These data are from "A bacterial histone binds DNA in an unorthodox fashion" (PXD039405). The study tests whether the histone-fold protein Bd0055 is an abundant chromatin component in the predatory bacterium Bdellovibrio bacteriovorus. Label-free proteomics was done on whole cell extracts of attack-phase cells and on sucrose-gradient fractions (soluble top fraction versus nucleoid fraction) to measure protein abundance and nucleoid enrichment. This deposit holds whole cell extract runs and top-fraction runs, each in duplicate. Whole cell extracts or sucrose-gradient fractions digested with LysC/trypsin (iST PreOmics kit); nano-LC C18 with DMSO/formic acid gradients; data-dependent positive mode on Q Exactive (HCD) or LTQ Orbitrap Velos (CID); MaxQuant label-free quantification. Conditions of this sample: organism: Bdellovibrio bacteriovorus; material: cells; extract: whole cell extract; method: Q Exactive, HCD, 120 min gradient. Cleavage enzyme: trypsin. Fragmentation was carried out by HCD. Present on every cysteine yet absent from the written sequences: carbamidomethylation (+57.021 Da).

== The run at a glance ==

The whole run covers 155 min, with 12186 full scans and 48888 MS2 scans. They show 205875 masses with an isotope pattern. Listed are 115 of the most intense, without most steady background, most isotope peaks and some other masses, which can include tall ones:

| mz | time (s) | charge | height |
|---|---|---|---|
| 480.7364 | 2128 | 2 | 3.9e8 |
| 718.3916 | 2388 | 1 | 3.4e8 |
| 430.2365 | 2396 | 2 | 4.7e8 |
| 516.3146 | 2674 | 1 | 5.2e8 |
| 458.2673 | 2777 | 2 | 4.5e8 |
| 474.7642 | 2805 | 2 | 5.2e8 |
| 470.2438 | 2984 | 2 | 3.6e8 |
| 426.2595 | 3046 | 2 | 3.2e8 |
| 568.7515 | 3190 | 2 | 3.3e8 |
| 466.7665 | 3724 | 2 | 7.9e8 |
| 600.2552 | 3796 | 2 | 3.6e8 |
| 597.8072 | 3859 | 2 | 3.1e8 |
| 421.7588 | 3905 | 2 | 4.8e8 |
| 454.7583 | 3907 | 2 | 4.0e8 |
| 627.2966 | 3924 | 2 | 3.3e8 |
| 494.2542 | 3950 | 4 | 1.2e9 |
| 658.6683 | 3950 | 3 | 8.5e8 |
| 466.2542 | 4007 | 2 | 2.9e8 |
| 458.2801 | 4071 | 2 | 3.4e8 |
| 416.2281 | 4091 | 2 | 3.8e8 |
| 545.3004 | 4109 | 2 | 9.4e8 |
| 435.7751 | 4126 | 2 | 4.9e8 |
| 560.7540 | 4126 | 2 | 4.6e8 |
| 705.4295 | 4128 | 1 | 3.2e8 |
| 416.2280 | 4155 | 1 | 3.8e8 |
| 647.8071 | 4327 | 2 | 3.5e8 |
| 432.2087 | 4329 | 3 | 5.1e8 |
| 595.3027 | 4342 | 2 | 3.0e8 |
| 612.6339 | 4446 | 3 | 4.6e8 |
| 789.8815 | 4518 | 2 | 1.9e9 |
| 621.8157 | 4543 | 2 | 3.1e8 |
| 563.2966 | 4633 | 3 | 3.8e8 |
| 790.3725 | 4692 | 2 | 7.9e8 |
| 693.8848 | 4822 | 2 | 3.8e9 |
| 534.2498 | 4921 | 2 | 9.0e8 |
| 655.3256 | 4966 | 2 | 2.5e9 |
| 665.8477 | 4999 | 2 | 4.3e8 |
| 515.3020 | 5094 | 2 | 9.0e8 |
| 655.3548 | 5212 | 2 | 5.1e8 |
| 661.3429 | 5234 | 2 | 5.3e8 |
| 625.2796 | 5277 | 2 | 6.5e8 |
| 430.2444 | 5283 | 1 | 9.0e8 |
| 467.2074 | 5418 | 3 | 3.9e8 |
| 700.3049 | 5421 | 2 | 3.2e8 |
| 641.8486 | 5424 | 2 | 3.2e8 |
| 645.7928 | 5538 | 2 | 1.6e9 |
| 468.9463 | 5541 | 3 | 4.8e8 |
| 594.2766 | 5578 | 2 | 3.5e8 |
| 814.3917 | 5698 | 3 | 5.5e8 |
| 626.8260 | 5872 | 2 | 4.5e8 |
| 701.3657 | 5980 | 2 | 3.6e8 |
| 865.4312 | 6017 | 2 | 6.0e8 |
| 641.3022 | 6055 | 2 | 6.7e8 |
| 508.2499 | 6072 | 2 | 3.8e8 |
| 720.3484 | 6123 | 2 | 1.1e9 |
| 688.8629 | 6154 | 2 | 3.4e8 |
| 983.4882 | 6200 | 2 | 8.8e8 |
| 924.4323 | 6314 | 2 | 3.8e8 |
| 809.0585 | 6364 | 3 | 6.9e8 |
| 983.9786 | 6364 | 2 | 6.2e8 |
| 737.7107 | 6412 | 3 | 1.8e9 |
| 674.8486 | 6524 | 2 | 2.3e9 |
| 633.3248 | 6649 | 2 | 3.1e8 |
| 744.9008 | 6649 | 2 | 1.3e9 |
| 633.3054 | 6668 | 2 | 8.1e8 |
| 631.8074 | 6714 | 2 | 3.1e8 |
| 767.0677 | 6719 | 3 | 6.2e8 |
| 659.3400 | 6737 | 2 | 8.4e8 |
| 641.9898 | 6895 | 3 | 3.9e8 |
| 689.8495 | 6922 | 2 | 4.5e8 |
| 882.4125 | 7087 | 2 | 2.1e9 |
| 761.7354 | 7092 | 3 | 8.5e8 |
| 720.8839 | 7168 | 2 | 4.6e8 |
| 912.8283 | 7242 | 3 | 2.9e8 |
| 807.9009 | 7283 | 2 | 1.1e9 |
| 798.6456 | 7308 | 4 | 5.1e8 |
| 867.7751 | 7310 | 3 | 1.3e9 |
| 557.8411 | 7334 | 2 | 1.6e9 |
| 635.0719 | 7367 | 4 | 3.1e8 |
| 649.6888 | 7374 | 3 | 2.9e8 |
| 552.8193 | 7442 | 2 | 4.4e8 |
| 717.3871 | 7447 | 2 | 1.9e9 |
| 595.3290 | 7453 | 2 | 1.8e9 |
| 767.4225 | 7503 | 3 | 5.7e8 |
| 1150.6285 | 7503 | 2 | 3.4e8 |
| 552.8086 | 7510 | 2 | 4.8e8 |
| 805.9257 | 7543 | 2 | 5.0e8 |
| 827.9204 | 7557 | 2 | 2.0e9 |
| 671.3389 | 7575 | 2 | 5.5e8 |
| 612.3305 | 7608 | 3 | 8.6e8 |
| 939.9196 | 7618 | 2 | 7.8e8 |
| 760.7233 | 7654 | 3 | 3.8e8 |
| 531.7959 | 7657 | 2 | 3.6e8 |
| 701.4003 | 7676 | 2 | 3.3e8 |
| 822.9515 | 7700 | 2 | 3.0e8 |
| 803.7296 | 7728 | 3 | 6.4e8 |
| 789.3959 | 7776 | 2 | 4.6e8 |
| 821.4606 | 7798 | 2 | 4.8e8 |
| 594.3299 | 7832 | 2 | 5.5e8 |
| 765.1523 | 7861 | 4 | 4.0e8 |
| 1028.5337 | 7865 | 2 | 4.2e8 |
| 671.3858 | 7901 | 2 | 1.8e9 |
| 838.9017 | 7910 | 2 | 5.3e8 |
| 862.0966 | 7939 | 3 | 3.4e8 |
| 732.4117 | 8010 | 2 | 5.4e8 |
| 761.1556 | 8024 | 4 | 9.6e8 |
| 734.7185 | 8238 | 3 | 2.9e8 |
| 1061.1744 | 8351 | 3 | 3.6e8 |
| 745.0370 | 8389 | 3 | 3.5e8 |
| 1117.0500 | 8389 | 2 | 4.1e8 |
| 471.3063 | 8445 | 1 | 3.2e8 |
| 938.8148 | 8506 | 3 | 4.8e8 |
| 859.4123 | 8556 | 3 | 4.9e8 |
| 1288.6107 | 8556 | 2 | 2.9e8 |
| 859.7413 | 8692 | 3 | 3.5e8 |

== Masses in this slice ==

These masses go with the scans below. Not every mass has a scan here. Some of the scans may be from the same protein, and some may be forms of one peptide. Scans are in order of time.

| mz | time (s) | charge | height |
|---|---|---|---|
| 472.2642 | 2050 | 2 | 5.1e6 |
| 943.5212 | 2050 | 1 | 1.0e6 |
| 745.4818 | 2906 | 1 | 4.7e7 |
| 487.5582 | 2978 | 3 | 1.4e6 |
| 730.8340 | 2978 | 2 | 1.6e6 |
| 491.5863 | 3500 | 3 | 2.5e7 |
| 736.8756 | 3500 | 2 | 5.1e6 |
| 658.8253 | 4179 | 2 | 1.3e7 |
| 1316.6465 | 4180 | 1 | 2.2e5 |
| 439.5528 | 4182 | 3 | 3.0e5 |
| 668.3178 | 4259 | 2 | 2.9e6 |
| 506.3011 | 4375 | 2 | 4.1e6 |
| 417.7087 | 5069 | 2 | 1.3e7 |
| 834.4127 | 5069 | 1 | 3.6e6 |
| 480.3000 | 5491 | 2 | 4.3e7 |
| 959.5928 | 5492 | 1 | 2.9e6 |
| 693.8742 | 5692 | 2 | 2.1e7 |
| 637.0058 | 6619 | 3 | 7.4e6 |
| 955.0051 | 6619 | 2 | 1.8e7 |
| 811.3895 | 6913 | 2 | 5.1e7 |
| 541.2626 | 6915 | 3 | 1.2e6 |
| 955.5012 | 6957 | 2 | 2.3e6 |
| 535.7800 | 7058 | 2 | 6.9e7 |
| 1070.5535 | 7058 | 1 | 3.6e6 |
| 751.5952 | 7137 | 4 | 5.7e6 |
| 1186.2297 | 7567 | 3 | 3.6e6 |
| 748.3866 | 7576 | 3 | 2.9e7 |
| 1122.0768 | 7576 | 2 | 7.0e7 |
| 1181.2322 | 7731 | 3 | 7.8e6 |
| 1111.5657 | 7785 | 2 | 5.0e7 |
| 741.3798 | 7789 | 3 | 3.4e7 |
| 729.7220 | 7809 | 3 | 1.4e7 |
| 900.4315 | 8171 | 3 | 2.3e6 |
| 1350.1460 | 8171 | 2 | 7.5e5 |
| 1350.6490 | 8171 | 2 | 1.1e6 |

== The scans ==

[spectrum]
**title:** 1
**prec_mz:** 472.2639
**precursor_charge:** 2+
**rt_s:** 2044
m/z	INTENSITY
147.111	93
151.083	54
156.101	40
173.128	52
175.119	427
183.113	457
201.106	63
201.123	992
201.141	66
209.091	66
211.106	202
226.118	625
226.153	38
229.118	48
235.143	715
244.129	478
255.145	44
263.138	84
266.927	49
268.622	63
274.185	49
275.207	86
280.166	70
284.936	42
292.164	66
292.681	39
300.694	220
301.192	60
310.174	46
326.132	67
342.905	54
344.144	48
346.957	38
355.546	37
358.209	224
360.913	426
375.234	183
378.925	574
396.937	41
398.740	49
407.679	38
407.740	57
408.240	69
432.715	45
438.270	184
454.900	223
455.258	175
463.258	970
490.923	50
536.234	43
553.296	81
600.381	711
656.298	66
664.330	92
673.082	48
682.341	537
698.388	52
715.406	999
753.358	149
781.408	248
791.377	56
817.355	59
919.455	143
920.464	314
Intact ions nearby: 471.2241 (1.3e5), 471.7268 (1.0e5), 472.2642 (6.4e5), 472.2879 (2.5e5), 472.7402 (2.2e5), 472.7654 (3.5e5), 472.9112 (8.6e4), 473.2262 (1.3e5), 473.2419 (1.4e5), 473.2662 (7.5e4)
Suggested sequence: EVDKPTVR, probability 99%
Protein: Uncharacterized protein (Bd2726, Q6MJP4)
Ions assigned:
- y1, 175.12
- y2, 274.19
- y3, 375.23
- y5, 600.38
- y5++, 300.69
- y6, 715.41
- y6++, 358.21
- y7++, 407.74
- b2, 229.12
- b3, 344.14
- y4-NH3, 455.26
- y6-NH3, 698.39
- y7-H2O++, 398.74
- b2-H2O, 211.11
- b3-H2O, 326.13
- a2, 201.12
- precursor-H2O++, 463.26
- internal-KP, 226.15
- internal-DK, 244.13
Probable co-eluting peptide: YVEDYKK, 2+, precursor 472.74. Ions: y1 147.11, b2 263.14, y2 275.21, y3 438.27, y4 553.30, y5 682.34, y6 781.41

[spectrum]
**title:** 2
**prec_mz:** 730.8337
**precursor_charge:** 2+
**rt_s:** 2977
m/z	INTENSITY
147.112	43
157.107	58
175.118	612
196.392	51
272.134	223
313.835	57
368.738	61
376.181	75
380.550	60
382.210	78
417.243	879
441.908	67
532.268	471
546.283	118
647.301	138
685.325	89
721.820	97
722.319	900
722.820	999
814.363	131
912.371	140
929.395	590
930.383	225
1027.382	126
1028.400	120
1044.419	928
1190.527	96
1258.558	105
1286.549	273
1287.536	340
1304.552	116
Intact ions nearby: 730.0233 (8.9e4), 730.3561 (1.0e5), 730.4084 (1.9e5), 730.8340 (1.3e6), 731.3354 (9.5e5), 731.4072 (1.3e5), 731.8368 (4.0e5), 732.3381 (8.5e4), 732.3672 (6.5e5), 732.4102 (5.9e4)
Suggested sequence: RDVNEAEDDLER, probability 99%
Protein: Uncharacterized protein (Bd2726, Q6MJP4)
Ions assigned:
- y1, 175.12
- y3, 417.24
- y4, 532.27
- y5, 647.30
- y11, 1304.55
- b2, 272.13
- b6, 685.33
- b7, 814.36
- b8, 929.40
- b9, 1044.42
- b11, 1286.55
- y1-H2O, 157.11
- y11-NH3, 1287.54
- b8-NH3, 912.37
- b9-NH3, 1027.38
- precursor-H2O++, 721.82
- precursor-NH3++, 722.32
- precursor-NH3++ iso1, 722.82

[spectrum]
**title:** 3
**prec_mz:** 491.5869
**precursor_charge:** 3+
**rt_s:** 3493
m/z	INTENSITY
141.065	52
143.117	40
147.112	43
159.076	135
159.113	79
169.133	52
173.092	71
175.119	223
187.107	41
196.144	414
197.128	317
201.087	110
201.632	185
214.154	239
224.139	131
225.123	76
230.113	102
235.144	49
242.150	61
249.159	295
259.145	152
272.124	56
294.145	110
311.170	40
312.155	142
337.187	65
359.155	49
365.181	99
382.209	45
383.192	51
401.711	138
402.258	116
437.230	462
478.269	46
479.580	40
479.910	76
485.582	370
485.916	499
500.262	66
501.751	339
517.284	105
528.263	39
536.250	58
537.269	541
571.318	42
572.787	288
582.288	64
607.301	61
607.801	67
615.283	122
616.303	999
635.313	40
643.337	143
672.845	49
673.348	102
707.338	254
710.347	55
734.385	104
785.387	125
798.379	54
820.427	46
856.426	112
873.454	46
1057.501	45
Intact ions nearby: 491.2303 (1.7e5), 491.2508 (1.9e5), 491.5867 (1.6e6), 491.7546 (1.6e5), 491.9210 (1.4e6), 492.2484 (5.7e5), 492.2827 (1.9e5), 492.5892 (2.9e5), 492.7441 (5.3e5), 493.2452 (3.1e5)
Suggested sequence: QLSAAEAGLDDARR, probability 99%
Protein: Uncharacterized protein (Bd2726, Q6MJP4)
Ions assigned:
- y1, 175.12
- y3, 402.26
- y3++, 201.63
- y4, 517.28
- y4++, 259.15
- y7++, 401.71
- y8, 873.45
- y8++, 437.23
- y9++, 501.75
- y10++, 537.27
- y11++, 572.79
- y12++, 616.30
- y13++, 672.85
- b2, 242.15
- y4-NH3, 500.26
- y5-NH3, 615.28
- y7-NH3, 785.39
- y8-NH3, 856.43
- y10-H2O++, 528.26
- y12-H2O++, 607.30
- b2-H2O, 224.14
- b2-NH3, 225.12
- b3-H2O, 311.17
- b3-NH3, 312.16
- b4-H2O, 382.21
- b4-NH3, 383.19
- b6-H2O, 582.29
- b8-H2O, 710.35
- a2, 214.15
- precursor-H2O+++, 485.58
- internal-SA-H2O, 141.07
- internal-SA, 159.08
- internal-AE-CO, 173.09
- internal-AE, 201.09
- internal-SAA, 230.11
- internal-AAE, 272.12
- internal-SAAE, 359.16
- precursor-H2O+++ iso1, 485.92
- y12-H2O++ iso1, 607.80

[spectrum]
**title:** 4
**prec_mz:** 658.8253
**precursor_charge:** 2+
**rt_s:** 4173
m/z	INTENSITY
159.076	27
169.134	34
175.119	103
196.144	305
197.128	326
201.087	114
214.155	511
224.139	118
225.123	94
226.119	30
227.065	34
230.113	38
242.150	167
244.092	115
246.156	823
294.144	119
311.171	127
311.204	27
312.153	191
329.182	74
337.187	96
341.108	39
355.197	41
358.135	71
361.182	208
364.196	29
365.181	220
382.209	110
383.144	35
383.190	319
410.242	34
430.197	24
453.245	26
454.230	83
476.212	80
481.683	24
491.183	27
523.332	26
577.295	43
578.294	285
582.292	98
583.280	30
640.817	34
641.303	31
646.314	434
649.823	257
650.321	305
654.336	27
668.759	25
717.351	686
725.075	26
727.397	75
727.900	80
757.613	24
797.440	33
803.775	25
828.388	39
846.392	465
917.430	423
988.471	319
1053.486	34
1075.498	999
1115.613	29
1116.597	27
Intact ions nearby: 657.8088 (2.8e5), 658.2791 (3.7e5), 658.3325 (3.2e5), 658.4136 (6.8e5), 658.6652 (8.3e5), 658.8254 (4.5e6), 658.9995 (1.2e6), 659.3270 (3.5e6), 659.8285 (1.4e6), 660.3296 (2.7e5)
Against scan 3, this peptide measures about 156.10 Da lighter. Recurring here: scan 3's b2 and y1. Shifted by that mass: scan 3's y3 to 246.16 (y2 here), y4 to 361.18 (y3 here), y8 to 717.35 (y7 here).
Suggested sequence: QLSAAEAGLDDAR, probability 99%
Protein: Uncharacterized protein (Bd2726, Q6MJP4)
Ions assigned:
- y1, 175.12
- y2, 246.16
- y3, 361.18
- y4, 476.21
- y6, 646.31
- y7, 717.35
- y8, 846.39
- y9, 917.43
- y10, 988.47
- y11, 1075.50
- b2, 242.15
- b3, 329.18
- y8-H2O, 828.39
- b2-H2O, 224.14
- b2-NH3, 225.12
- b3-H2O, 311.17
- b3-NH3, 312.15
- b4-H2O, 382.21
- b4-NH3, 383.19
- b5-H2O, 453.25
- b5-NH3, 454.23
- b6-H2O, 582.29
- b11-H2O, 1053.49
- a2, 214.16
- precursor-H2O++, 649.82
- internal-SA, 159.08
- internal-AE, 201.09
- internal-SAA, 230.11
- precursor-H2O++ iso1, 650.32

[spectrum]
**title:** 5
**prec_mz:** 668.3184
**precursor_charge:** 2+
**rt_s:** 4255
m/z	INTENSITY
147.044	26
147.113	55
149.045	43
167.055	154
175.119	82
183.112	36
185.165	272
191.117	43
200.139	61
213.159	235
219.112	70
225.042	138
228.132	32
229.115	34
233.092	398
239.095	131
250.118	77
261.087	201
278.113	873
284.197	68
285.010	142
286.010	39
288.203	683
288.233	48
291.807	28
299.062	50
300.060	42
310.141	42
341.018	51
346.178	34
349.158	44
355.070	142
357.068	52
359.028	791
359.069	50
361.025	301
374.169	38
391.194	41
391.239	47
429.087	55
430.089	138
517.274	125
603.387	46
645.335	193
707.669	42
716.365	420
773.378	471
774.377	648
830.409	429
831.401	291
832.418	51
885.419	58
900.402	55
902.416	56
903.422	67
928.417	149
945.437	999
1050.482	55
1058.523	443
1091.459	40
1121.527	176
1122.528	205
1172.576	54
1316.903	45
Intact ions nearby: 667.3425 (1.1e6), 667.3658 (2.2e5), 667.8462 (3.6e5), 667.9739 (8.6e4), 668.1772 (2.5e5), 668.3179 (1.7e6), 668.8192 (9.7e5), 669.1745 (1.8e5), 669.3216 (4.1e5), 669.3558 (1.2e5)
Suggested sequence: YNLN(deam)NAQNDLR, probability 70% or YNLNN(deam)AQNDLR, probability 30%
Protein: Uncharacterized protein (Bd2726, Q6MJP4)
Ions assigned (first sequence):
- y1, 175.12
- y2, 288.20
- y4, 517.27
- y5, 645.34
- y6, 716.37
- y7, 830.41
- y8, 945.44
- y9, 1058.52
- y10, 1172.58
- b2, 278.11
- b3, 391.19
- y8-NH3, 928.42
- b2-NH3, 261.09
- b3-NH3, 374.17
- a2, 250.12
- internal-NL-CO, 200.14
- internal-NL, 228.13

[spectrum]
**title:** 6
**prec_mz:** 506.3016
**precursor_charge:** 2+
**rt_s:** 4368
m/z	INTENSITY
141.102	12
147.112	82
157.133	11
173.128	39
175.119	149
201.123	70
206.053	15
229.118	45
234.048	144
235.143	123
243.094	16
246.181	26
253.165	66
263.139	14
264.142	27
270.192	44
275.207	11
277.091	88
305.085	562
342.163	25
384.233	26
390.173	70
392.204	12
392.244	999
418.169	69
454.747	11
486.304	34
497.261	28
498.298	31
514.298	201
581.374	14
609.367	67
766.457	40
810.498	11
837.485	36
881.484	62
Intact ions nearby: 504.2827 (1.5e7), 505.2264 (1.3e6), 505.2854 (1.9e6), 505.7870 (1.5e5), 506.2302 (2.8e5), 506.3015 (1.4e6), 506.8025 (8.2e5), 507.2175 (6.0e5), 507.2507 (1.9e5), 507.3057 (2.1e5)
Suggested sequence: IDLRPLER, probability 45% or other, probability 55%
Protein: Uncharacterized protein (Bd2726, Q6MJP4), if the peptide is right
Ions assigned:
- y1, 175.12
- y4, 514.30
- y6++, 392.24
- b2, 229.12
- b4, 498.30
- b7, 837.49
- y6-NH3, 766.46
- y7-NH3, 881.48
- a2, 201.12
- internal-LR, 270.19

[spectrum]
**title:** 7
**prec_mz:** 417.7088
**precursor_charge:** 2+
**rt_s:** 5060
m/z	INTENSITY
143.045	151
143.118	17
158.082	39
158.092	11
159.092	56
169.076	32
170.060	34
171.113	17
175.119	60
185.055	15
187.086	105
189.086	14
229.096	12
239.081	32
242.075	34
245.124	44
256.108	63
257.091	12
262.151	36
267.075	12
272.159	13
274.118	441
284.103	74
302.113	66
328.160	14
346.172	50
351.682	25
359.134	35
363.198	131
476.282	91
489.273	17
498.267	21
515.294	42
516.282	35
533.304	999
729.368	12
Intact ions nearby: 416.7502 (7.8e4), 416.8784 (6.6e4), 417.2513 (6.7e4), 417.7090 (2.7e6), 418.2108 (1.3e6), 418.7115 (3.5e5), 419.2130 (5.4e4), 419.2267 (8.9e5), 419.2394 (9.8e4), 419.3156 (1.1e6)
Suggested sequence: DWGLTSR, probability 99%
Protein: Uncharacterized protein (Bd2726, Q6MJP4)
Ions assigned:
- y1, 175.12
- y2, 262.15
- y3, 363.20
- y4, 476.28
- y5, 533.30
- b2, 302.11
- b3, 359.13
- y1-NH3, 158.09
- y2-NH3, 245.12
- y3-NH3, 346.17
- y5-H2O, 515.29
- y5-NH3, 516.28
- y6-NH3++, 351.68
- b2-H2O, 284.10
- a2, 274.12
- internal-GL-CO, 143.12
- internal-GL, 171.11
- internal-TS, 189.09
- internal-GLT, 272.16
- imm(W), 159.09

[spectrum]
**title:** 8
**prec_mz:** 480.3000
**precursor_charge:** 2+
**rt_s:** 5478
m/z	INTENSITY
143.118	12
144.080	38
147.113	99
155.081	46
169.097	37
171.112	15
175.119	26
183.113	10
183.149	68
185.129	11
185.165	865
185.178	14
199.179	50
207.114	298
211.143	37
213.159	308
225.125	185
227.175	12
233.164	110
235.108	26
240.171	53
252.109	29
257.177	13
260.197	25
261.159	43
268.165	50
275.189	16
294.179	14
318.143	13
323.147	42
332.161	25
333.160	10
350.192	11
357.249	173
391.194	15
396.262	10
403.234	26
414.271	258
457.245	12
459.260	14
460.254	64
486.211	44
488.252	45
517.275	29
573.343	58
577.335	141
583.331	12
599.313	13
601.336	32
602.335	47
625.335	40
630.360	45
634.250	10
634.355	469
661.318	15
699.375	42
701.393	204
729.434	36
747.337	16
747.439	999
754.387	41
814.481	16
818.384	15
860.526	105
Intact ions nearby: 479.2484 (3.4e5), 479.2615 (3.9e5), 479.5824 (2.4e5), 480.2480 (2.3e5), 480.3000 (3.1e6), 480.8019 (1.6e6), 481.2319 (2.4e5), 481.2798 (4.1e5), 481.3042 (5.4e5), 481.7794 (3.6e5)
Suggested sequence: VILGYGPIK, probability 99%
Protein: Uncharacterized protein (Bd2726, Q6MJP4)
Ions assigned:
- y1, 147.11
- y2, 260.20
- y3, 357.25
- y4, 414.27
- y5, 577.34
- y6, 634.36
- y7, 747.44
- y8, 860.53
- b2, 213.16
- y4-H2O, 396.26
- a2, 185.17
- internal-LG-CO, 143.12
- internal-GP, 155.08
- internal-LG, 171.11
- internal-PI-CO, 183.15
- internal-IL-CO, 199.18
- internal-PI, 211.14
- internal-IL, 227.18
- internal-GPI, 268.17
- internal-YGP, 318.14
- internal-LGYG, 391.19
Probable co-eluting peptide: FLALENVR, 2+, precursor 481.28. Ions: y1 175.12, b2 261.16, y4 517.28, y5 630.36, y6 701.39, y7 814.48

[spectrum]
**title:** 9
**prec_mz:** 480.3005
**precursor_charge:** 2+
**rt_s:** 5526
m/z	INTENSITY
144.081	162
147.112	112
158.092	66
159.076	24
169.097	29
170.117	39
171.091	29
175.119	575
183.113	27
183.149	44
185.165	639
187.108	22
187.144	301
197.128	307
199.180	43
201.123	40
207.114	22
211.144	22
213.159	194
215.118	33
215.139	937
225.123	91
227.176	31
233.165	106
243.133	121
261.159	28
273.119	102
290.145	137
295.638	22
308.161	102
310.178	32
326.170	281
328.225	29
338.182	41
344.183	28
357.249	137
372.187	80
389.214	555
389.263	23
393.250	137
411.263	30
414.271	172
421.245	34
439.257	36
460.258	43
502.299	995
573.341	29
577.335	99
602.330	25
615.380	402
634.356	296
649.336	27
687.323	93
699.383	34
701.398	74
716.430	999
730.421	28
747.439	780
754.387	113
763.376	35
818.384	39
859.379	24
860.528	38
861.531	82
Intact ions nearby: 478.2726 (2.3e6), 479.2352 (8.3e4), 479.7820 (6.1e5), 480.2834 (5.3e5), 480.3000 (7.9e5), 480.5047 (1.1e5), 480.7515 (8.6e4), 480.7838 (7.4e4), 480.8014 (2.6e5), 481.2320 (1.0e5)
The same precursor as scan 8. The peaks in common include scan 8's b2, y1, y3, y4, y5, y6, y7 and y8.
Suggested sequence: VILGYGPIK, probability 99%
Protein: Uncharacterized protein (Bd2726, Q6MJP4)
Ions assigned:
- y1, 147.11
- y3, 357.25
- y4, 414.27
- y5, 577.34
- y6, 634.36
- y7, 747.44
- y8, 860.53
- b2, 213.16
- a2, 185.17

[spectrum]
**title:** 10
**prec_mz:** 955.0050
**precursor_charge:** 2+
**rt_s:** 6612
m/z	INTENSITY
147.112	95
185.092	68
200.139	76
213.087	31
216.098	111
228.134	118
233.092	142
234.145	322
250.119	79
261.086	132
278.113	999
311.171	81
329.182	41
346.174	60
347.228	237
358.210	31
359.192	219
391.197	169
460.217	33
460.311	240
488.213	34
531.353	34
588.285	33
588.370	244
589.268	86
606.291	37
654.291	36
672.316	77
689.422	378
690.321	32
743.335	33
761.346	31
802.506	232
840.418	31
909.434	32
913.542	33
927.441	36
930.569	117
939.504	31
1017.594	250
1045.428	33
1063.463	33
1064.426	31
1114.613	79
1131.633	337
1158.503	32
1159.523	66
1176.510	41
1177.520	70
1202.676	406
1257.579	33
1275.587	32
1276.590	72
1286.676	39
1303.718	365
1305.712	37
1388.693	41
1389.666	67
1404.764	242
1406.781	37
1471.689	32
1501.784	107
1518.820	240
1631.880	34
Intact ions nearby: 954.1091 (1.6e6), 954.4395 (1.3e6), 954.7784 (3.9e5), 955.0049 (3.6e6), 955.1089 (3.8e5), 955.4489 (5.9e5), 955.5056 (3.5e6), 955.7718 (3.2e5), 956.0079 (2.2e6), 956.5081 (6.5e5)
Suggested sequence: YNLNTTANSQLTGALLSK, probability 99%
Protein: Uncharacterized protein (Bd2726, Q6MJP4)
Ions assigned:
- y1, 147.11
- y2, 234.15
- y3, 347.23
- y4, 460.31
- y5, 531.35
- y6, 588.37
- y7, 689.42
- y8, 802.51
- y9, 930.57
- y10, 1017.59
- y11, 1131.63
- y12, 1202.68
- y13, 1303.72
- y14, 1404.76
- y15, 1518.82
- y16, 1631.88
- b2, 278.11
- b3, 391.20
- b5, 606.29
- y9-NH3, 913.54
- y11-NH3, 1114.61
- y13-NH3, 1286.68
- y15-NH3, 1501.78
- b2-NH3, 261.09
- b4-NH3, 488.21
- b5-H2O, 588.29
- b5-NH3, 589.27
- b7-NH3, 761.35
- a2, 250.12
- internal-NL-CO, 200.14
- internal-NT, 216.10
- internal-NL, 228.13
- internal-LNT-H2O, 311.17
- internal-LNT, 329.18

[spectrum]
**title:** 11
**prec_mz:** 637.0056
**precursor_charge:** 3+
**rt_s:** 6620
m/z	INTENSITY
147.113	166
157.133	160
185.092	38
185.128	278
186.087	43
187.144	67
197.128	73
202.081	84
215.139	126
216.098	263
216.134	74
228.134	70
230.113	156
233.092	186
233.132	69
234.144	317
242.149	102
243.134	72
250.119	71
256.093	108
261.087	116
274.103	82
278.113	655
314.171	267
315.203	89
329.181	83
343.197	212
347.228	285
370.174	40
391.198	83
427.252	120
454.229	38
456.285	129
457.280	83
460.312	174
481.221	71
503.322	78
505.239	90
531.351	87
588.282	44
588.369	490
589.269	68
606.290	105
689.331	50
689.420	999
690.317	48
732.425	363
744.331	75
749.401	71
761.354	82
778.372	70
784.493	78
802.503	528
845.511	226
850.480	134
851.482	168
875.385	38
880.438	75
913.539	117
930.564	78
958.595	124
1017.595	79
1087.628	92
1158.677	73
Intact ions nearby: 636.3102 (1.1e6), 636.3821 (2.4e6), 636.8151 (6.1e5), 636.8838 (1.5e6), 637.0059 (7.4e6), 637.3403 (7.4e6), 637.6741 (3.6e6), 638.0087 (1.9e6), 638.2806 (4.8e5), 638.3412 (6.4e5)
Same neutral mass as scan 10, at another charge and at about the same time. The peaks in common include scan 10's y3, y4, y5, y6, y7, y8, y9 and y10.
Suggested sequence: YNLNTTANSQLTGALLSK, probability 99%
Protein: Uncharacterized protein (Bd2726, Q6MJP4)
Ions assigned:
- y1, 147.11
- y2, 234.14
- y3, 347.23
- y4, 460.31
- y5, 531.35
- y6, 588.37
- y7, 689.42
- y8, 802.50
- y9, 930.56
- y10, 1017.60
- b2, 278.11
- b3, 391.20
- b4, 505.24
- b5, 606.29
- b7, 778.37
- y2-H2O, 216.13
- y8-H2O, 784.49
- y9-NH3, 913.54
- b2-NH3, 261.09
- b5-H2O, 588.28
- b5-NH3, 589.27
- b6-H2O, 689.33
- b6-NH3, 690.32
- b7-NH3, 761.35
- b8-NH3, 875.39
- a2, 250.12
- internal-AL-CO, 157.13
- internal-AL, 185.13
- internal-AN, 186.09
- internal-LT-CO, 187.14
- internal-LT-H2O, 197.13
- internal-NS, 202.08
- internal-LT, 215.14
- internal-NT, 216.10
- internal-NL, 228.13
- internal-TGA, 230.11
- internal-QL, 242.15
- internal-LNT, 329.18
- internal-QLT, 343.20

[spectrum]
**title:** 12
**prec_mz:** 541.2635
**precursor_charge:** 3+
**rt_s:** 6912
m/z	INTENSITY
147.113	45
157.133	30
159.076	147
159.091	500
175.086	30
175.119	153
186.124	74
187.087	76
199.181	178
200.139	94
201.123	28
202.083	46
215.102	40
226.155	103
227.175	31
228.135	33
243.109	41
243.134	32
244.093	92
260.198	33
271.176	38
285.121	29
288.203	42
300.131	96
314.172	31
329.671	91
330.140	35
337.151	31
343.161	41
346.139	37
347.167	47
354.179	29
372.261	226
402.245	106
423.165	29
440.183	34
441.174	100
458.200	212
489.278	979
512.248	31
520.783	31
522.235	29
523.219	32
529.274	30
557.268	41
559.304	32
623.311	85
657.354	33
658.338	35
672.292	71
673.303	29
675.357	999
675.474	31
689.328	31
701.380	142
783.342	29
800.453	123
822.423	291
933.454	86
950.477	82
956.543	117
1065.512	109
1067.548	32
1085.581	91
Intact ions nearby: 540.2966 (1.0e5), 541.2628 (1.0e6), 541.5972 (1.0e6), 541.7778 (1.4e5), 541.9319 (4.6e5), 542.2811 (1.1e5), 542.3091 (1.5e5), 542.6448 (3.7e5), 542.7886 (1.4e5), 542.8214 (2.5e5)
Suggested sequence: SAGNQVDQFWSNIR, probability 99%
Protein: Uncharacterized protein (Bd2726, Q6MJP4)
Ions assigned:
- y1, 175.12
- y2, 288.20
- y3, 402.25
- y4, 489.28
- y5, 675.36
- y6, 822.42
- y7, 950.48
- y8, 1065.51
- y13+++, 512.25
- b2, 159.08
- b4, 330.14
- b5, 458.20
- b6, 557.27
- b7, 672.29
- y2-NH3, 271.18
- y5-NH3++, 329.67
- y7-NH3, 933.45
- b5-NH3, 441.17
- a6, 529.27
- internal-QV-CO, 200.14
- internal-SN, 202.08
- internal-VD, 215.10
- internal-QV, 228.14
- internal-NQ, 243.11
- internal-DQ, 244.09
- internal-GNQ, 300.13
- internal-QVD, 343.16
- imm(W), 159.09

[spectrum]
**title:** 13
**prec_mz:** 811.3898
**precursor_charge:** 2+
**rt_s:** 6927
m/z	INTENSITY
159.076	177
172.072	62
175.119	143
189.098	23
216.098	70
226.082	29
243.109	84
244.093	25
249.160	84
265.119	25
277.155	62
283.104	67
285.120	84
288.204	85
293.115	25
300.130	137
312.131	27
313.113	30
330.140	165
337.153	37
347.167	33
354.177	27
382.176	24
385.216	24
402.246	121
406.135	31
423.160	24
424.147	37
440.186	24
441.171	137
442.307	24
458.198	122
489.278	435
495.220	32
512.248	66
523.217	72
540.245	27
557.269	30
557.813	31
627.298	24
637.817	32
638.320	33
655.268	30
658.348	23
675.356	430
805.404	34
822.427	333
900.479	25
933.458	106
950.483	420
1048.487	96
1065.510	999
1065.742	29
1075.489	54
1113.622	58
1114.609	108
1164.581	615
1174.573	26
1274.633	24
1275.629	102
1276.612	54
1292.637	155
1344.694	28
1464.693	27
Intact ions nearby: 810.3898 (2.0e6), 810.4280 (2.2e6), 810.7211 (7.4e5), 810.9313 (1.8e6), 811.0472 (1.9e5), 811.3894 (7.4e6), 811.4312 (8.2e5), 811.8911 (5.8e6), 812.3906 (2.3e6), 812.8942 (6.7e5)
Same neutral mass as scan 12, in a different charge state and at about the same time. Shared peaks include that scan's y1, y2, y3, y4, y5, y6, y7 and y8.
Suggested sequence: SAGNQVDQFWSNIR, probability 99%
Protein: Uncharacterized protein (Bd2726, Q6MJP4)
Ions assigned:
- y1, 175.12
- y2, 288.20
- y3, 402.25
- y4, 489.28
- y5, 675.36
- y6, 822.43
- y7, 950.48
- y8, 1065.51
- y9, 1164.58
- y10, 1292.64
- b2, 159.08
- b3, 216.10
- b4, 330.14
- b5, 458.20
- b6, 557.27
- y3-NH3, 385.22
- y6-NH3, 805.40
- y7-NH3, 933.46
- y8-NH3, 1048.49
- y10-H2O, 1274.63
- y10-H2O++, 637.82
- b4-H2O, 312.13
- b4-NH3, 313.11
- b5-H2O, 440.19
- b5-NH3, 441.17
- b6-NH3, 540.25
- b7-NH3, 655.27
- internal-GN, 172.07
- internal-NQ, 243.11
- internal-DQ, 244.09
- internal-GNQ, 300.13
- y10-H2O++ iso1, 638.32

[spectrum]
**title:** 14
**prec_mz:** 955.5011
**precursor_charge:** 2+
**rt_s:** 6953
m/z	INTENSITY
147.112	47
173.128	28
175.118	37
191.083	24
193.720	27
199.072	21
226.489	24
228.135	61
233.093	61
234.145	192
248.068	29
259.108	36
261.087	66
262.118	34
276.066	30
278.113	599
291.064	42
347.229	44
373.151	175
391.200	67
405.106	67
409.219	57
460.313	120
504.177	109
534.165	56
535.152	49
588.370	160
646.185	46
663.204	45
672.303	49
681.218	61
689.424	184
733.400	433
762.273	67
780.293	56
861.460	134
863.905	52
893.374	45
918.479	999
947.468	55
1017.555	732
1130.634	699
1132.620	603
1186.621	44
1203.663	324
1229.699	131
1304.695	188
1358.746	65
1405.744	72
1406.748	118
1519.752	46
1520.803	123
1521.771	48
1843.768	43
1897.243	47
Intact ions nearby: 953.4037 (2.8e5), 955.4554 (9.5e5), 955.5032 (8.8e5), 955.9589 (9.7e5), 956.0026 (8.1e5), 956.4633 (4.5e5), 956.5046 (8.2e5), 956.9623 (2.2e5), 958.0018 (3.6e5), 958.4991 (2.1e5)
Against scan 10, this peptide measures about 0.99 Da heavier. The peaks in common include that scan's b2, b3, y1, y2, y3, y4, y6 and y7. Moved by the same mass: scan 10's y11 to 1132.62, y12 to 1203.66, y13 to 1304.70, y14 to 1405.74.
Suggested sequence: YNLNTTAN(deam)SQLTGALLSK, probability 60% or YNLNTTANSQ(deam)LTGALLSK, probability 30%
Protein: Uncharacterized protein (Bd2726, Q6MJP4)
Ions assigned (first sequence):
- y1, 147.11
- y2, 234.15
- y3, 347.23
- y4, 460.31
- y6, 588.37
- y7, 689.42
- y11, 1132.62
- y12, 1203.66
- y13, 1304.70
- y14, 1405.74
- b2, 278.11
- b3, 391.20
- y12-NH3, 1186.62
- b2-NH3, 261.09
- y14 iso1, 1406.75

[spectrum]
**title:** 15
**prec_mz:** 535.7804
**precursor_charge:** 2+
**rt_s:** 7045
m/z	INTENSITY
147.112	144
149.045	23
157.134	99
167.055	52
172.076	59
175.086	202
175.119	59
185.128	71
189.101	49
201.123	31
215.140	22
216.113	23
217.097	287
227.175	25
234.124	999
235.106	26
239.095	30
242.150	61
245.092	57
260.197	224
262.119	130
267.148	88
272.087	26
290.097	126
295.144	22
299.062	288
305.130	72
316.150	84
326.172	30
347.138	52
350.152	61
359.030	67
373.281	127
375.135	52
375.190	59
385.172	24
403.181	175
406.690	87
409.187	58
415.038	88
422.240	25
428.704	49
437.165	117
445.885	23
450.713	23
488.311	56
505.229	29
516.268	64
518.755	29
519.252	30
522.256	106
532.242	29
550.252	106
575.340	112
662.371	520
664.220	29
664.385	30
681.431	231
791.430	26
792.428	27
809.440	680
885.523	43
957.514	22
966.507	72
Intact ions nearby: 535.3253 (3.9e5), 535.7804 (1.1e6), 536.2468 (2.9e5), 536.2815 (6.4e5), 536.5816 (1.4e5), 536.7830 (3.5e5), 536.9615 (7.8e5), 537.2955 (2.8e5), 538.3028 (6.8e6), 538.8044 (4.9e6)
Suggested sequence: NFFSSDLLK, probability 99%
Protein: Uncharacterized protein (Bd2726, Q6MJP4)
Ions assigned:
- y1, 147.11
- y2, 260.20
- y3, 373.28
- y4, 488.31
- y5, 575.34
- y6, 662.37
- y7, 809.44
- b2, 262.12
- b3, 409.19
- y7-H2O, 791.43
- b2-NH3, 245.09
- a2, 234.12
- internal-FS-H2O, 217.10
- internal-LL, 227.18
- internal-FS, 235.11
- internal-FF-CO, 267.15
- internal-SSD-H2O, 272.09
- internal-SSD, 290.10
- internal-FF, 295.14
- internal-SDL, 316.15
- internal-SSDL, 403.18
- internal-FSSD, 437.17
- y7-H2O iso1, 792.43

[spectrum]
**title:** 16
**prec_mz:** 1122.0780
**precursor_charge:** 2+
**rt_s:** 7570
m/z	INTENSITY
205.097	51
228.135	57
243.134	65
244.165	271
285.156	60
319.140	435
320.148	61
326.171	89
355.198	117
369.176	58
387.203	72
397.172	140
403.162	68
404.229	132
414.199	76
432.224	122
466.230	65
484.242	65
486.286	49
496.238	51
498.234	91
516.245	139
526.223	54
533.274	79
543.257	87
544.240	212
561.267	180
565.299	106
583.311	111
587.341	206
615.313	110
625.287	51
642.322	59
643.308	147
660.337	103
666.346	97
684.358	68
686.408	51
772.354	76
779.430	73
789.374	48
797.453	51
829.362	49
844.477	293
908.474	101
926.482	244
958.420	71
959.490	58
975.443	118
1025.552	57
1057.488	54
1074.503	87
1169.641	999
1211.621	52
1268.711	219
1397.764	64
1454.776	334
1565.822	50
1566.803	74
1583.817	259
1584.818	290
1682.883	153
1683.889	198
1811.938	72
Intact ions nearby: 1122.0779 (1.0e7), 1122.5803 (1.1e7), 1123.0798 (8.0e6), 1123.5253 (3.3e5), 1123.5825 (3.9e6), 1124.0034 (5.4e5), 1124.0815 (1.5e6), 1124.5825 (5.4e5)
Suggested sequence: FGNLEVEGEVPLDGTVTLEPK, probability 99%
Protein: Uncharacterized protein (Bd2726, Q6MJP4)
Ions assigned:
- y2, 244.17
- y5, 587.34
- y6, 686.41
- y8, 844.48
- y11, 1169.64
- y12, 1268.71
- y13, 1397.76
- y14, 1454.78
- y15, 1583.82
- y16, 1682.88
- y17, 1811.94
- b2, 205.10
- b3, 319.14
- b4, 432.22
- b5, 561.27
- b6, 660.34
- b7, 789.37
- b9, 975.44
- b10, 1074.50
- y3-H2O, 355.20
- y15-NH3, 1566.80
- b5-H2O, 543.26
- b5-NH3, 544.24
- b6-H2O, 642.32
- b6-NH3, 643.31
- b7-NH3, 772.35
- b9-NH3, 958.42
- b10-NH3, 1057.49
- a4, 404.23
- a5, 533.27
- internal-NL, 228.14
- internal-LE, 243.13
- internal-GNL, 285.16
- internal-EVP, 326.17
- internal-GNLE, 414.20
- internal-PLDGT, 484.24
- internal-PLDGTV, 583.31
- y15 iso1, 1584.82
- y16 iso1, 1683.89

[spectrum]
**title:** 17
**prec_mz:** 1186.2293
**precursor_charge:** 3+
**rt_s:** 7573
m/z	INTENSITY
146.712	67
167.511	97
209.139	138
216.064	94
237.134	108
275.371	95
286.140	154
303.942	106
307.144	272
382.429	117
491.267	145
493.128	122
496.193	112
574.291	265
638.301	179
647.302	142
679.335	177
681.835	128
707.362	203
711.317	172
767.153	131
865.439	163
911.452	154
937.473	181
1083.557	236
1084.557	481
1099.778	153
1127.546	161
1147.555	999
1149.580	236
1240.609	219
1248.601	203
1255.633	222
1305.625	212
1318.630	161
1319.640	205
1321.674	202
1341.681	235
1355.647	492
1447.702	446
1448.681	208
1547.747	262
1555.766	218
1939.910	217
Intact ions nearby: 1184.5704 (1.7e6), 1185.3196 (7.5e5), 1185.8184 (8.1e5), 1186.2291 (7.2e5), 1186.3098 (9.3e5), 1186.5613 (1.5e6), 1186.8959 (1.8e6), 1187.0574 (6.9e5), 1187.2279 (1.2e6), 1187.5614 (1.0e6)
Suggested sequence: GVEVDGERDLGLDYLSGYATGAGNPNANLM(ox)ALCK, probability 90%
Protein: Uncharacterized protein (Bd2726, Q6MJP4)
Ions assigned:
- y2, 307.14
- y4, 491.27
- y5, 638.30
- y7, 865.44
- y10, 1147.56
- y10++, 574.29
- y12, 1318.63
- y15, 1547.75
- b3, 286.14
- b11, 1127.55
- b12, 1240.61
- b13, 1355.65
- y12 iso1, 1319.64

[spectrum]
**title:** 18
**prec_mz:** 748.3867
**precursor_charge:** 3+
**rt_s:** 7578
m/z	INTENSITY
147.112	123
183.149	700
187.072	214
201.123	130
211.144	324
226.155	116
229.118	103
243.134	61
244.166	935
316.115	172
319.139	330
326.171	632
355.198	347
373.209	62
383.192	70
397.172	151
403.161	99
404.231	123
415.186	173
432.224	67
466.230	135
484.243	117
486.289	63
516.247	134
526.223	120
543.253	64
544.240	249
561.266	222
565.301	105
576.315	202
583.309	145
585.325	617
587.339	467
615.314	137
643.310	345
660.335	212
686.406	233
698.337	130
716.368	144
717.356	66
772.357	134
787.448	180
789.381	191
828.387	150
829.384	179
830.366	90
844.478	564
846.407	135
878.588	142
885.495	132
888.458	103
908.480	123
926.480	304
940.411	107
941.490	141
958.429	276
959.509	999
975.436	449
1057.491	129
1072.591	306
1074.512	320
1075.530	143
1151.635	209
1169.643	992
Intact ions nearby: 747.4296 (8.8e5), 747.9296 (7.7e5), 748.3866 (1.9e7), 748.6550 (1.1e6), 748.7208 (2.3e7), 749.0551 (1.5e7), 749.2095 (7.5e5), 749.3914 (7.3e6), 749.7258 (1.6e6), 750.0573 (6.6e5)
Same neutral mass as scan 16, in a different charge state and at about the same time. The peaks in common include scan 16's b7, b9, b10, y2, y5, y6, y8 and y11.
Suggested sequence: FGNLEVEGEVPLDGTVTLEPK, probability 99%
Protein: Uncharacterized protein (Bd2726, Q6MJP4)
Ions assigned:
- y1, 147.11
- y2, 244.17
- y3, 373.21
- y4, 486.29
- y5, 587.34
- y6, 686.41
- y7, 787.45
- y8, 844.48
- y9, 959.51
- y10, 1072.59
- y11, 1169.64
- y11++, 585.33
- b3, 319.14
- b4, 432.22
- b5, 561.27
- b6, 660.34
- b7, 789.38
- b8, 846.41
- b9, 975.44
- b10, 1074.51
- y2-H2O, 226.16
- y3-H2O, 355.20
- y9-H2O, 941.49
- y11-H2O, 1151.64
- y11-H2O++, 576.32
- b5-H2O, 543.25
- b5-NH3, 544.24
- b6-NH3, 643.31
- b7-NH3, 772.36
- b8-H2O, 828.39
- b8-NH3, 829.38
- b9-NH3, 958.43
- b10-NH3, 1057.49
- a4, 404.23
- internal-PL-CO, 183.15
- internal-EG, 187.07
- internal-TV, 201.12
- internal-PL, 211.14
- internal-EV, 229.12
- internal-LE, 243.13
- internal-EGE, 316.12
- internal-EVP, 326.17
- internal-GEVP, 383.19
- internal-PLDGT, 484.24
- internal-PLDGTV, 583.31

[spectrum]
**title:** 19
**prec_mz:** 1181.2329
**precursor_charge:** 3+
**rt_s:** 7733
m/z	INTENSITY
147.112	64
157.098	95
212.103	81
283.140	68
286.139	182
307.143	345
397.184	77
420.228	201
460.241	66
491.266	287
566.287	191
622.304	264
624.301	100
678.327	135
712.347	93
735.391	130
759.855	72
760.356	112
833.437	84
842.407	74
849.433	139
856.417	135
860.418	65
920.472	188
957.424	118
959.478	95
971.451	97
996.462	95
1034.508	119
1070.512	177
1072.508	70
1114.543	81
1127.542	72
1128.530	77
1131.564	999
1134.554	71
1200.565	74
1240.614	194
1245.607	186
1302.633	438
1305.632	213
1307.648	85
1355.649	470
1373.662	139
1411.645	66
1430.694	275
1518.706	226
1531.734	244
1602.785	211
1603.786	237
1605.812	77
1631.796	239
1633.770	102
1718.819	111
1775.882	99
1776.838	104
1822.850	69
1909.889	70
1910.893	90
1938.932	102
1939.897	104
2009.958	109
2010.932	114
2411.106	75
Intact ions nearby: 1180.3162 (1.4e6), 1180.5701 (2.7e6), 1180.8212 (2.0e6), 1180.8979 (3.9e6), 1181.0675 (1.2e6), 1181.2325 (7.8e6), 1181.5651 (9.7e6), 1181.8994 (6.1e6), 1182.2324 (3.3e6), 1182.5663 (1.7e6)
Suggested sequence: GVEVDGERDLGLDYLSGYATGAGNPNANLMALCK with an M+1 precursor, probability 99%
Protein: Uncharacterized protein (Bd2726, Q6MJP4)
Ions assigned:
- y1, 147.11
- y2, 307.14
- y3, 420.23
- y4, 491.27
- y5, 622.30
- y6, 735.39
- y7, 849.43
- y8, 920.47
- y9, 1034.51
- y10, 1131.56
- y10++, 566.29
- y11, 1245.61
- y12, 1302.63
- y13, 1373.66
- y14, 1430.69
- y15, 1531.73
- y16, 1602.79
- y18, 1822.85
- y19, 1909.89
- b2, 157.10
- b3, 286.14
- b8, 842.41
- b9, 957.42
- b10, 1070.51
- b11, 1127.54
- b12, 1240.61
- b13, 1355.65
- b13++, 678.33
- b14, 1518.71
- b14++, 759.86
- b15, 1631.80
- b16, 1718.82
- b18, 1938.93
- b19, 2009.96
- y10-NH3, 1114.54
- b19-H2O++, 996.46
- internal-NP, 212.10
- internal-PNA, 283.14
- internal-NPNA, 397.18
- b14++ iso1, 760.36
- y16 iso1, 1603.79
- y19 iso1, 1910.89

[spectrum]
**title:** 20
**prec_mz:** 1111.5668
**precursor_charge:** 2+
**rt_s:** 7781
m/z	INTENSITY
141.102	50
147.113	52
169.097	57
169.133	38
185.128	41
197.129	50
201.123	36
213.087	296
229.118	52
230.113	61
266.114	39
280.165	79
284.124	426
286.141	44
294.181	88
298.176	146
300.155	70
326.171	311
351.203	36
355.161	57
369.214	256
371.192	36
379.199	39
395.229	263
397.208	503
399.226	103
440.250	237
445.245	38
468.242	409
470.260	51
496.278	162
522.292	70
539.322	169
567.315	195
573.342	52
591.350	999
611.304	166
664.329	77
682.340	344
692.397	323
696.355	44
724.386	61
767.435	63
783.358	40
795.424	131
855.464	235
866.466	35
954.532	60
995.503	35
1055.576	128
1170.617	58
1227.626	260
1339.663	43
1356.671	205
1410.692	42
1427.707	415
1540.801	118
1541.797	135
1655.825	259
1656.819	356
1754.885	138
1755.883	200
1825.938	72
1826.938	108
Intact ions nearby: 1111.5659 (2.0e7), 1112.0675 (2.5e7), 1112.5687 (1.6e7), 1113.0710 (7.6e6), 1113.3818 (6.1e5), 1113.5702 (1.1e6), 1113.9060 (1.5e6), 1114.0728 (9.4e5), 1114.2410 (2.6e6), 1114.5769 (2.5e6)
Suggested sequence: APDLAVDIAEGDTVYTPVTFK, probability 99%
Protein: Uncharacterized protein (Bd2726, Q6MJP4)
Ions assigned:
- y1, 147.11
- y2, 294.18
- y3, 395.23
- y5, 591.35
- y6, 692.40
- y7, 855.46
- y8, 954.53
- y9, 1055.58
- y10, 1170.62
- y11, 1227.63
- y12, 1356.67
- y13, 1427.71
- y14, 1540.80
- y15, 1655.83
- y16, 1754.89
- y17, 1825.94
- b2, 169.10
- b3, 284.12
- b4, 397.21
- b5, 468.24
- b6, 567.32
- b7, 682.34
- b8, 795.42
- b9, 866.47
- b10, 995.50
- y5-H2O, 573.34
- y13-NH3, 1410.69
- b3-H2O, 266.11
- b4-H2O, 379.20
- b7-H2O, 664.33
- a2, 141.10
- a4, 369.21
- a5, 440.25
- a6, 539.32
- a8, 767.44
- internal-PV-CO, 169.13
- internal-LA, 185.13
- internal-PV, 197.13
- internal-TV, 201.12
- internal-PD, 213.09
- internal-DL, 229.12
- internal-TPV-H2O, 280.17
- internal-AVD, 286.14
- internal-TPV, 298.18
- internal-DLA, 300.16
- internal-PDL, 326.17
- internal-IAEG, 371.19
- internal-DLAV, 399.23
- internal-PVTF, 445.25
- internal-PDLAV, 496.28
- internal-PDLAVD, 611.30
- y14 iso1, 1541.80
- y15 iso1, 1656.82
- y16 iso1, 1755.88
- y17 iso1, 1826.94

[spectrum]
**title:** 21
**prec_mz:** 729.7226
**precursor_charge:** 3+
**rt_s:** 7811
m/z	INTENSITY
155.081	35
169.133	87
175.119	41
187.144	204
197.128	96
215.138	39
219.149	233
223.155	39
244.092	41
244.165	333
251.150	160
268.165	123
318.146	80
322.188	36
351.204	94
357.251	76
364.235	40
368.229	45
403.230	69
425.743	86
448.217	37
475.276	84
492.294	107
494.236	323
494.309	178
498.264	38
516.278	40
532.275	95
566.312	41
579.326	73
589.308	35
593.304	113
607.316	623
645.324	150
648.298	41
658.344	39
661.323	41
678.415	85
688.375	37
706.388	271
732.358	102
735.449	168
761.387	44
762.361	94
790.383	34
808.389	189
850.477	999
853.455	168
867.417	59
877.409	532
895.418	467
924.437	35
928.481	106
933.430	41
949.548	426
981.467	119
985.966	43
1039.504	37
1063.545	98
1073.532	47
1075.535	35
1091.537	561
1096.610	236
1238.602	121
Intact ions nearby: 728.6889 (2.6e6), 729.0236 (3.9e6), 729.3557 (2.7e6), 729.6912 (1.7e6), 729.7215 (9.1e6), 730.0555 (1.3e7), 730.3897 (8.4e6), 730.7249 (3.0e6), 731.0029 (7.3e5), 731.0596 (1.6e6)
Suggested sequence: YPGLTFESPVFVN(deam)GAIHLPK, probability 98%
Protein: Uncharacterized protein (Bd2726, Q6MJP4)
Ions assigned:
- y2, 244.17
- y3, 357.25
- y4, 494.31
- y7, 735.45
- y7++, 368.23
- y8, 850.48
- y8++, 425.74
- y9, 949.55
- y9++, 475.28
- y10, 1096.61
- b3, 318.15
- b5, 532.28
- b7, 808.39
- b8, 895.42
- b10, 1091.54
- b11, 1238.60
- b7-H2O, 790.38
- b8-H2O, 877.41
- b10-H2O, 1073.53
- a8, 867.42
- a10, 1063.55
- internal-PG, 155.08
- internal-PV-CO, 169.13
- internal-LT-CO, 187.14
- internal-PV, 197.13
- internal-LT, 215.14
- internal-IH-CO, 223.16
- internal-N(deam)GA, 244.09
- internal-IH, 251.15
- internal-PGL, 268.17
- internal-AIH, 322.19
- internal-IHL, 364.24
- internal-PGLTF, 516.28
- internal-PGLTFE, 645.32

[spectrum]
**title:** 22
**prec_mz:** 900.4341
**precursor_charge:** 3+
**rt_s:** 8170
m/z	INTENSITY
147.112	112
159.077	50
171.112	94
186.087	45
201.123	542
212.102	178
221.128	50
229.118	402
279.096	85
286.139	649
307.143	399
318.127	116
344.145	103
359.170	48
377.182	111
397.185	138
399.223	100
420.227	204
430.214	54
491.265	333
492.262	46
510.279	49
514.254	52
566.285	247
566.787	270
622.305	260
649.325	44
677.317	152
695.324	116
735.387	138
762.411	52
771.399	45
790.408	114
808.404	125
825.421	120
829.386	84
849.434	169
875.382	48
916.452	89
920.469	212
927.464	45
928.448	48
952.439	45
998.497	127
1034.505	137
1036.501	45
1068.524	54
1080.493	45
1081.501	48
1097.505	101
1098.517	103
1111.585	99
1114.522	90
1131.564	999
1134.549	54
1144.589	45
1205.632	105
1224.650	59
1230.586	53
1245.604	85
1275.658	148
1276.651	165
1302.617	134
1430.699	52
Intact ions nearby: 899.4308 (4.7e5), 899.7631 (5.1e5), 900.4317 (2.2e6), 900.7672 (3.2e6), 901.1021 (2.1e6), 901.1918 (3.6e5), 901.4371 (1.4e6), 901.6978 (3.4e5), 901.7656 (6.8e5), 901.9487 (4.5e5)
Suggested sequence: DLGLDYLSGYATGAGNPNANLMALCK, probability 99%
Protein: Uncharacterized protein (Bd2726, Q6MJP4)
Ions assigned:
- y1, 147.11
- y2, 307.14
- y3, 420.23
- y4, 491.27
- y5, 622.31
- y6, 735.39
- y7, 849.43
- y8, 920.47
- y9, 1034.51
- y10, 1131.56
- y10++, 566.29
- y11, 1245.60
- y12, 1302.62
- y14, 1430.70
- b2, 229.12
- b3, 286.14
- b4, 399.22
- b5, 514.25
- b6, 677.32
- b10, 1097.51
- a2, 201.12
- internal-TG, 159.08
- internal-LG, 171.11
- internal-NA, 186.09
- internal-NP, 212.10
- internal-DY, 279.10
- internal-NPNA, 397.19
- internal-ANLM, 430.21
- y10++ iso1, 566.79
- b10 iso1, 1098.52

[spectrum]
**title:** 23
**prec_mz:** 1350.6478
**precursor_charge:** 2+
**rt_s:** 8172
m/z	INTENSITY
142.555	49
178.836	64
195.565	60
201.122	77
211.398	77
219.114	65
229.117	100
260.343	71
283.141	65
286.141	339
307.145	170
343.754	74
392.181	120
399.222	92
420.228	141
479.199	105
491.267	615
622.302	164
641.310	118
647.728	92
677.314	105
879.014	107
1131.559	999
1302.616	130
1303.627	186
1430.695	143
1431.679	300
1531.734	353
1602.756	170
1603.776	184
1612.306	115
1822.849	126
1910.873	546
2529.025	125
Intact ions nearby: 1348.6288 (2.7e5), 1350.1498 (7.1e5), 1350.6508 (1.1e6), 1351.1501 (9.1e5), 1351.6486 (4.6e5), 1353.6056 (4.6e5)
Suggested sequence: DLGLDYLSGYATGAGNPNANLMALCK with an M+1 precursor, probability 99%
Protein: Uncharacterized protein (Bd2726, Q6MJP4)
Ions assigned:
- y2, 307.15
- y3, 420.23
- y4, 491.27
- y5, 622.30
- y10, 1131.56
- y12, 1302.62
- y14, 1430.70
- y15, 1531.73
- y16, 1602.76
- y18, 1822.85
- b2, 229.12
- b3, 286.14
- b4, 399.22
- b6, 677.31
- a2, 201.12
- internal-PNA, 283.14
- internal-LDY, 392.18
- internal-PNANLM, 641.31
- y12 iso1, 1303.63

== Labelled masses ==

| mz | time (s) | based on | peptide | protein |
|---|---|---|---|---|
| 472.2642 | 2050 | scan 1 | EVDKPTVR | Uncharacterized protein (Q6MJP4) |
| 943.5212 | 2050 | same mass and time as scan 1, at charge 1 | EVDKPTVR | Uncharacterized protein (Q6MJP4) |
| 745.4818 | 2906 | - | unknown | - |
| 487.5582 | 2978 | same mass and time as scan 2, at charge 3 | RDVNEAEDDLER | Uncharacterized protein (Q6MJP4) |
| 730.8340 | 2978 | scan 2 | RDVNEAEDDLER | Uncharacterized protein (Q6MJP4) |
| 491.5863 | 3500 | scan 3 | QLSAAEAGLDDARR | Uncharacterized protein (Q6MJP4) |
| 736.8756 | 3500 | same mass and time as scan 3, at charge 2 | QLSAAEAGLDDARR | Uncharacterized protein (Q6MJP4) |
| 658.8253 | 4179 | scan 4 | QLSAAEAGLDDAR | Uncharacterized protein (Q6MJP4) |
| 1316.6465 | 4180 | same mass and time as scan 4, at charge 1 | QLSAAEAGLDDAR | Uncharacterized protein (Q6MJP4) |
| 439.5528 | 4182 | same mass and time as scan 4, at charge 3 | QLSAAEAGLDDAR | Uncharacterized protein (Q6MJP4) |
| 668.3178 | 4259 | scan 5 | YNLN(deam)NAQNDLR (site uncertain) | Uncharacterized protein (Q6MJP4) |
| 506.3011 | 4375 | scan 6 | IDLRPLER (only a guess) | Uncharacterized protein (Q6MJP4), if the peptide is right |
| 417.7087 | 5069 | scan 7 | DWGLTSR | Uncharacterized protein (Q6MJP4) |
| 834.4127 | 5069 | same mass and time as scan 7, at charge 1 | DWGLTSR | Uncharacterized protein (Q6MJP4) |
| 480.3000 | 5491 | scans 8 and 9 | VILGYGPIK | Uncharacterized protein (Q6MJP4) |
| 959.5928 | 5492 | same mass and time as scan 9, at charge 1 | VILGYGPIK | Uncharacterized protein (Q6MJP4) |
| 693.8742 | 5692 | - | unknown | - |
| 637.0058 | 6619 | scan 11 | YNLNTTANSQLTGALLSK | Uncharacterized protein (Q6MJP4) |
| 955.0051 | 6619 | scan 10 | YNLNTTANSQLTGALLSK | Uncharacterized protein (Q6MJP4) |
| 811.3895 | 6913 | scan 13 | SAGNQVDQFWSNIR | Uncharacterized protein (Q6MJP4) |
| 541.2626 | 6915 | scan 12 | SAGNQVDQFWSNIR | Uncharacterized protein (Q6MJP4) |
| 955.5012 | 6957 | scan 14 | YNLNTTAN(deam)SQLTGALLSK (site uncertain) | Uncharacterized protein (Q6MJP4) |
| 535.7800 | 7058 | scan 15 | NFFSSDLLK | Uncharacterized protein (Q6MJP4) |
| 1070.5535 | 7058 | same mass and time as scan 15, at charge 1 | NFFSSDLLK | Uncharacterized protein (Q6MJP4) |
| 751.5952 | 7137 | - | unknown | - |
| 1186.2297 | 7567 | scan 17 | GVEVDGERDLGLDYLSGYATGAGNPNANLM(ox)ALCK | Uncharacterized protein (Q6MJP4) |
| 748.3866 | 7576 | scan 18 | FGNLEVEGEVPLDGTVTLEPK | Uncharacterized protein (Q6MJP4) |
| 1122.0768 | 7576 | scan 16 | FGNLEVEGEVPLDGTVTLEPK | Uncharacterized protein (Q6MJP4) |
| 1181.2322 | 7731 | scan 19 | GVEVDGERDLGLDYLSGYATGAGNPNANLMALCK with an M+1 precursor | Uncharacterized protein (Q6MJP4) |
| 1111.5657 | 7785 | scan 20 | APDLAVDIAEGDTVYTPVTFK | Uncharacterized protein (Q6MJP4) |
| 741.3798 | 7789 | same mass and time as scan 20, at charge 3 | APDLAVDIAEGDTVYTPVTFK | Uncharacterized protein (Q6MJP4) |
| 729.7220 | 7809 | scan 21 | YPGLTFESPVFVN(deam)GAIHLPK | Uncharacterized protein (Q6MJP4) |
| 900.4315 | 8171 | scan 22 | DLGLDYLSGYATGAGNPNANLMALCK | Uncharacterized protein (Q6MJP4) |
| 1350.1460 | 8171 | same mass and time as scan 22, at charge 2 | DLGLDYLSGYATGAGNPNANLMALCK | Uncharacterized protein (Q6MJP4) |
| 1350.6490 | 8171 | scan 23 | DLGLDYLSGYATGAGNPNANLMALCK with an M+1 precursor | Uncharacterized protein (Q6MJP4) |

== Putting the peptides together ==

- Scans 1, 2, 3, 4, 5, 7, 8, 9, 10, 11, 12, 13, 14, 15, 16, 17, 18, 19, 20, 21, 22 and 23: 15 peptides of Uncharacterized protein (Bd2726, Q6MJP4). These scans cover residues 259-299, 302-310, 320-333, 341-374, 381-398, 421-444, 455-475, 488-501, 515-526 and 543-553 of its 924 residues. Scan 6 may belong here too.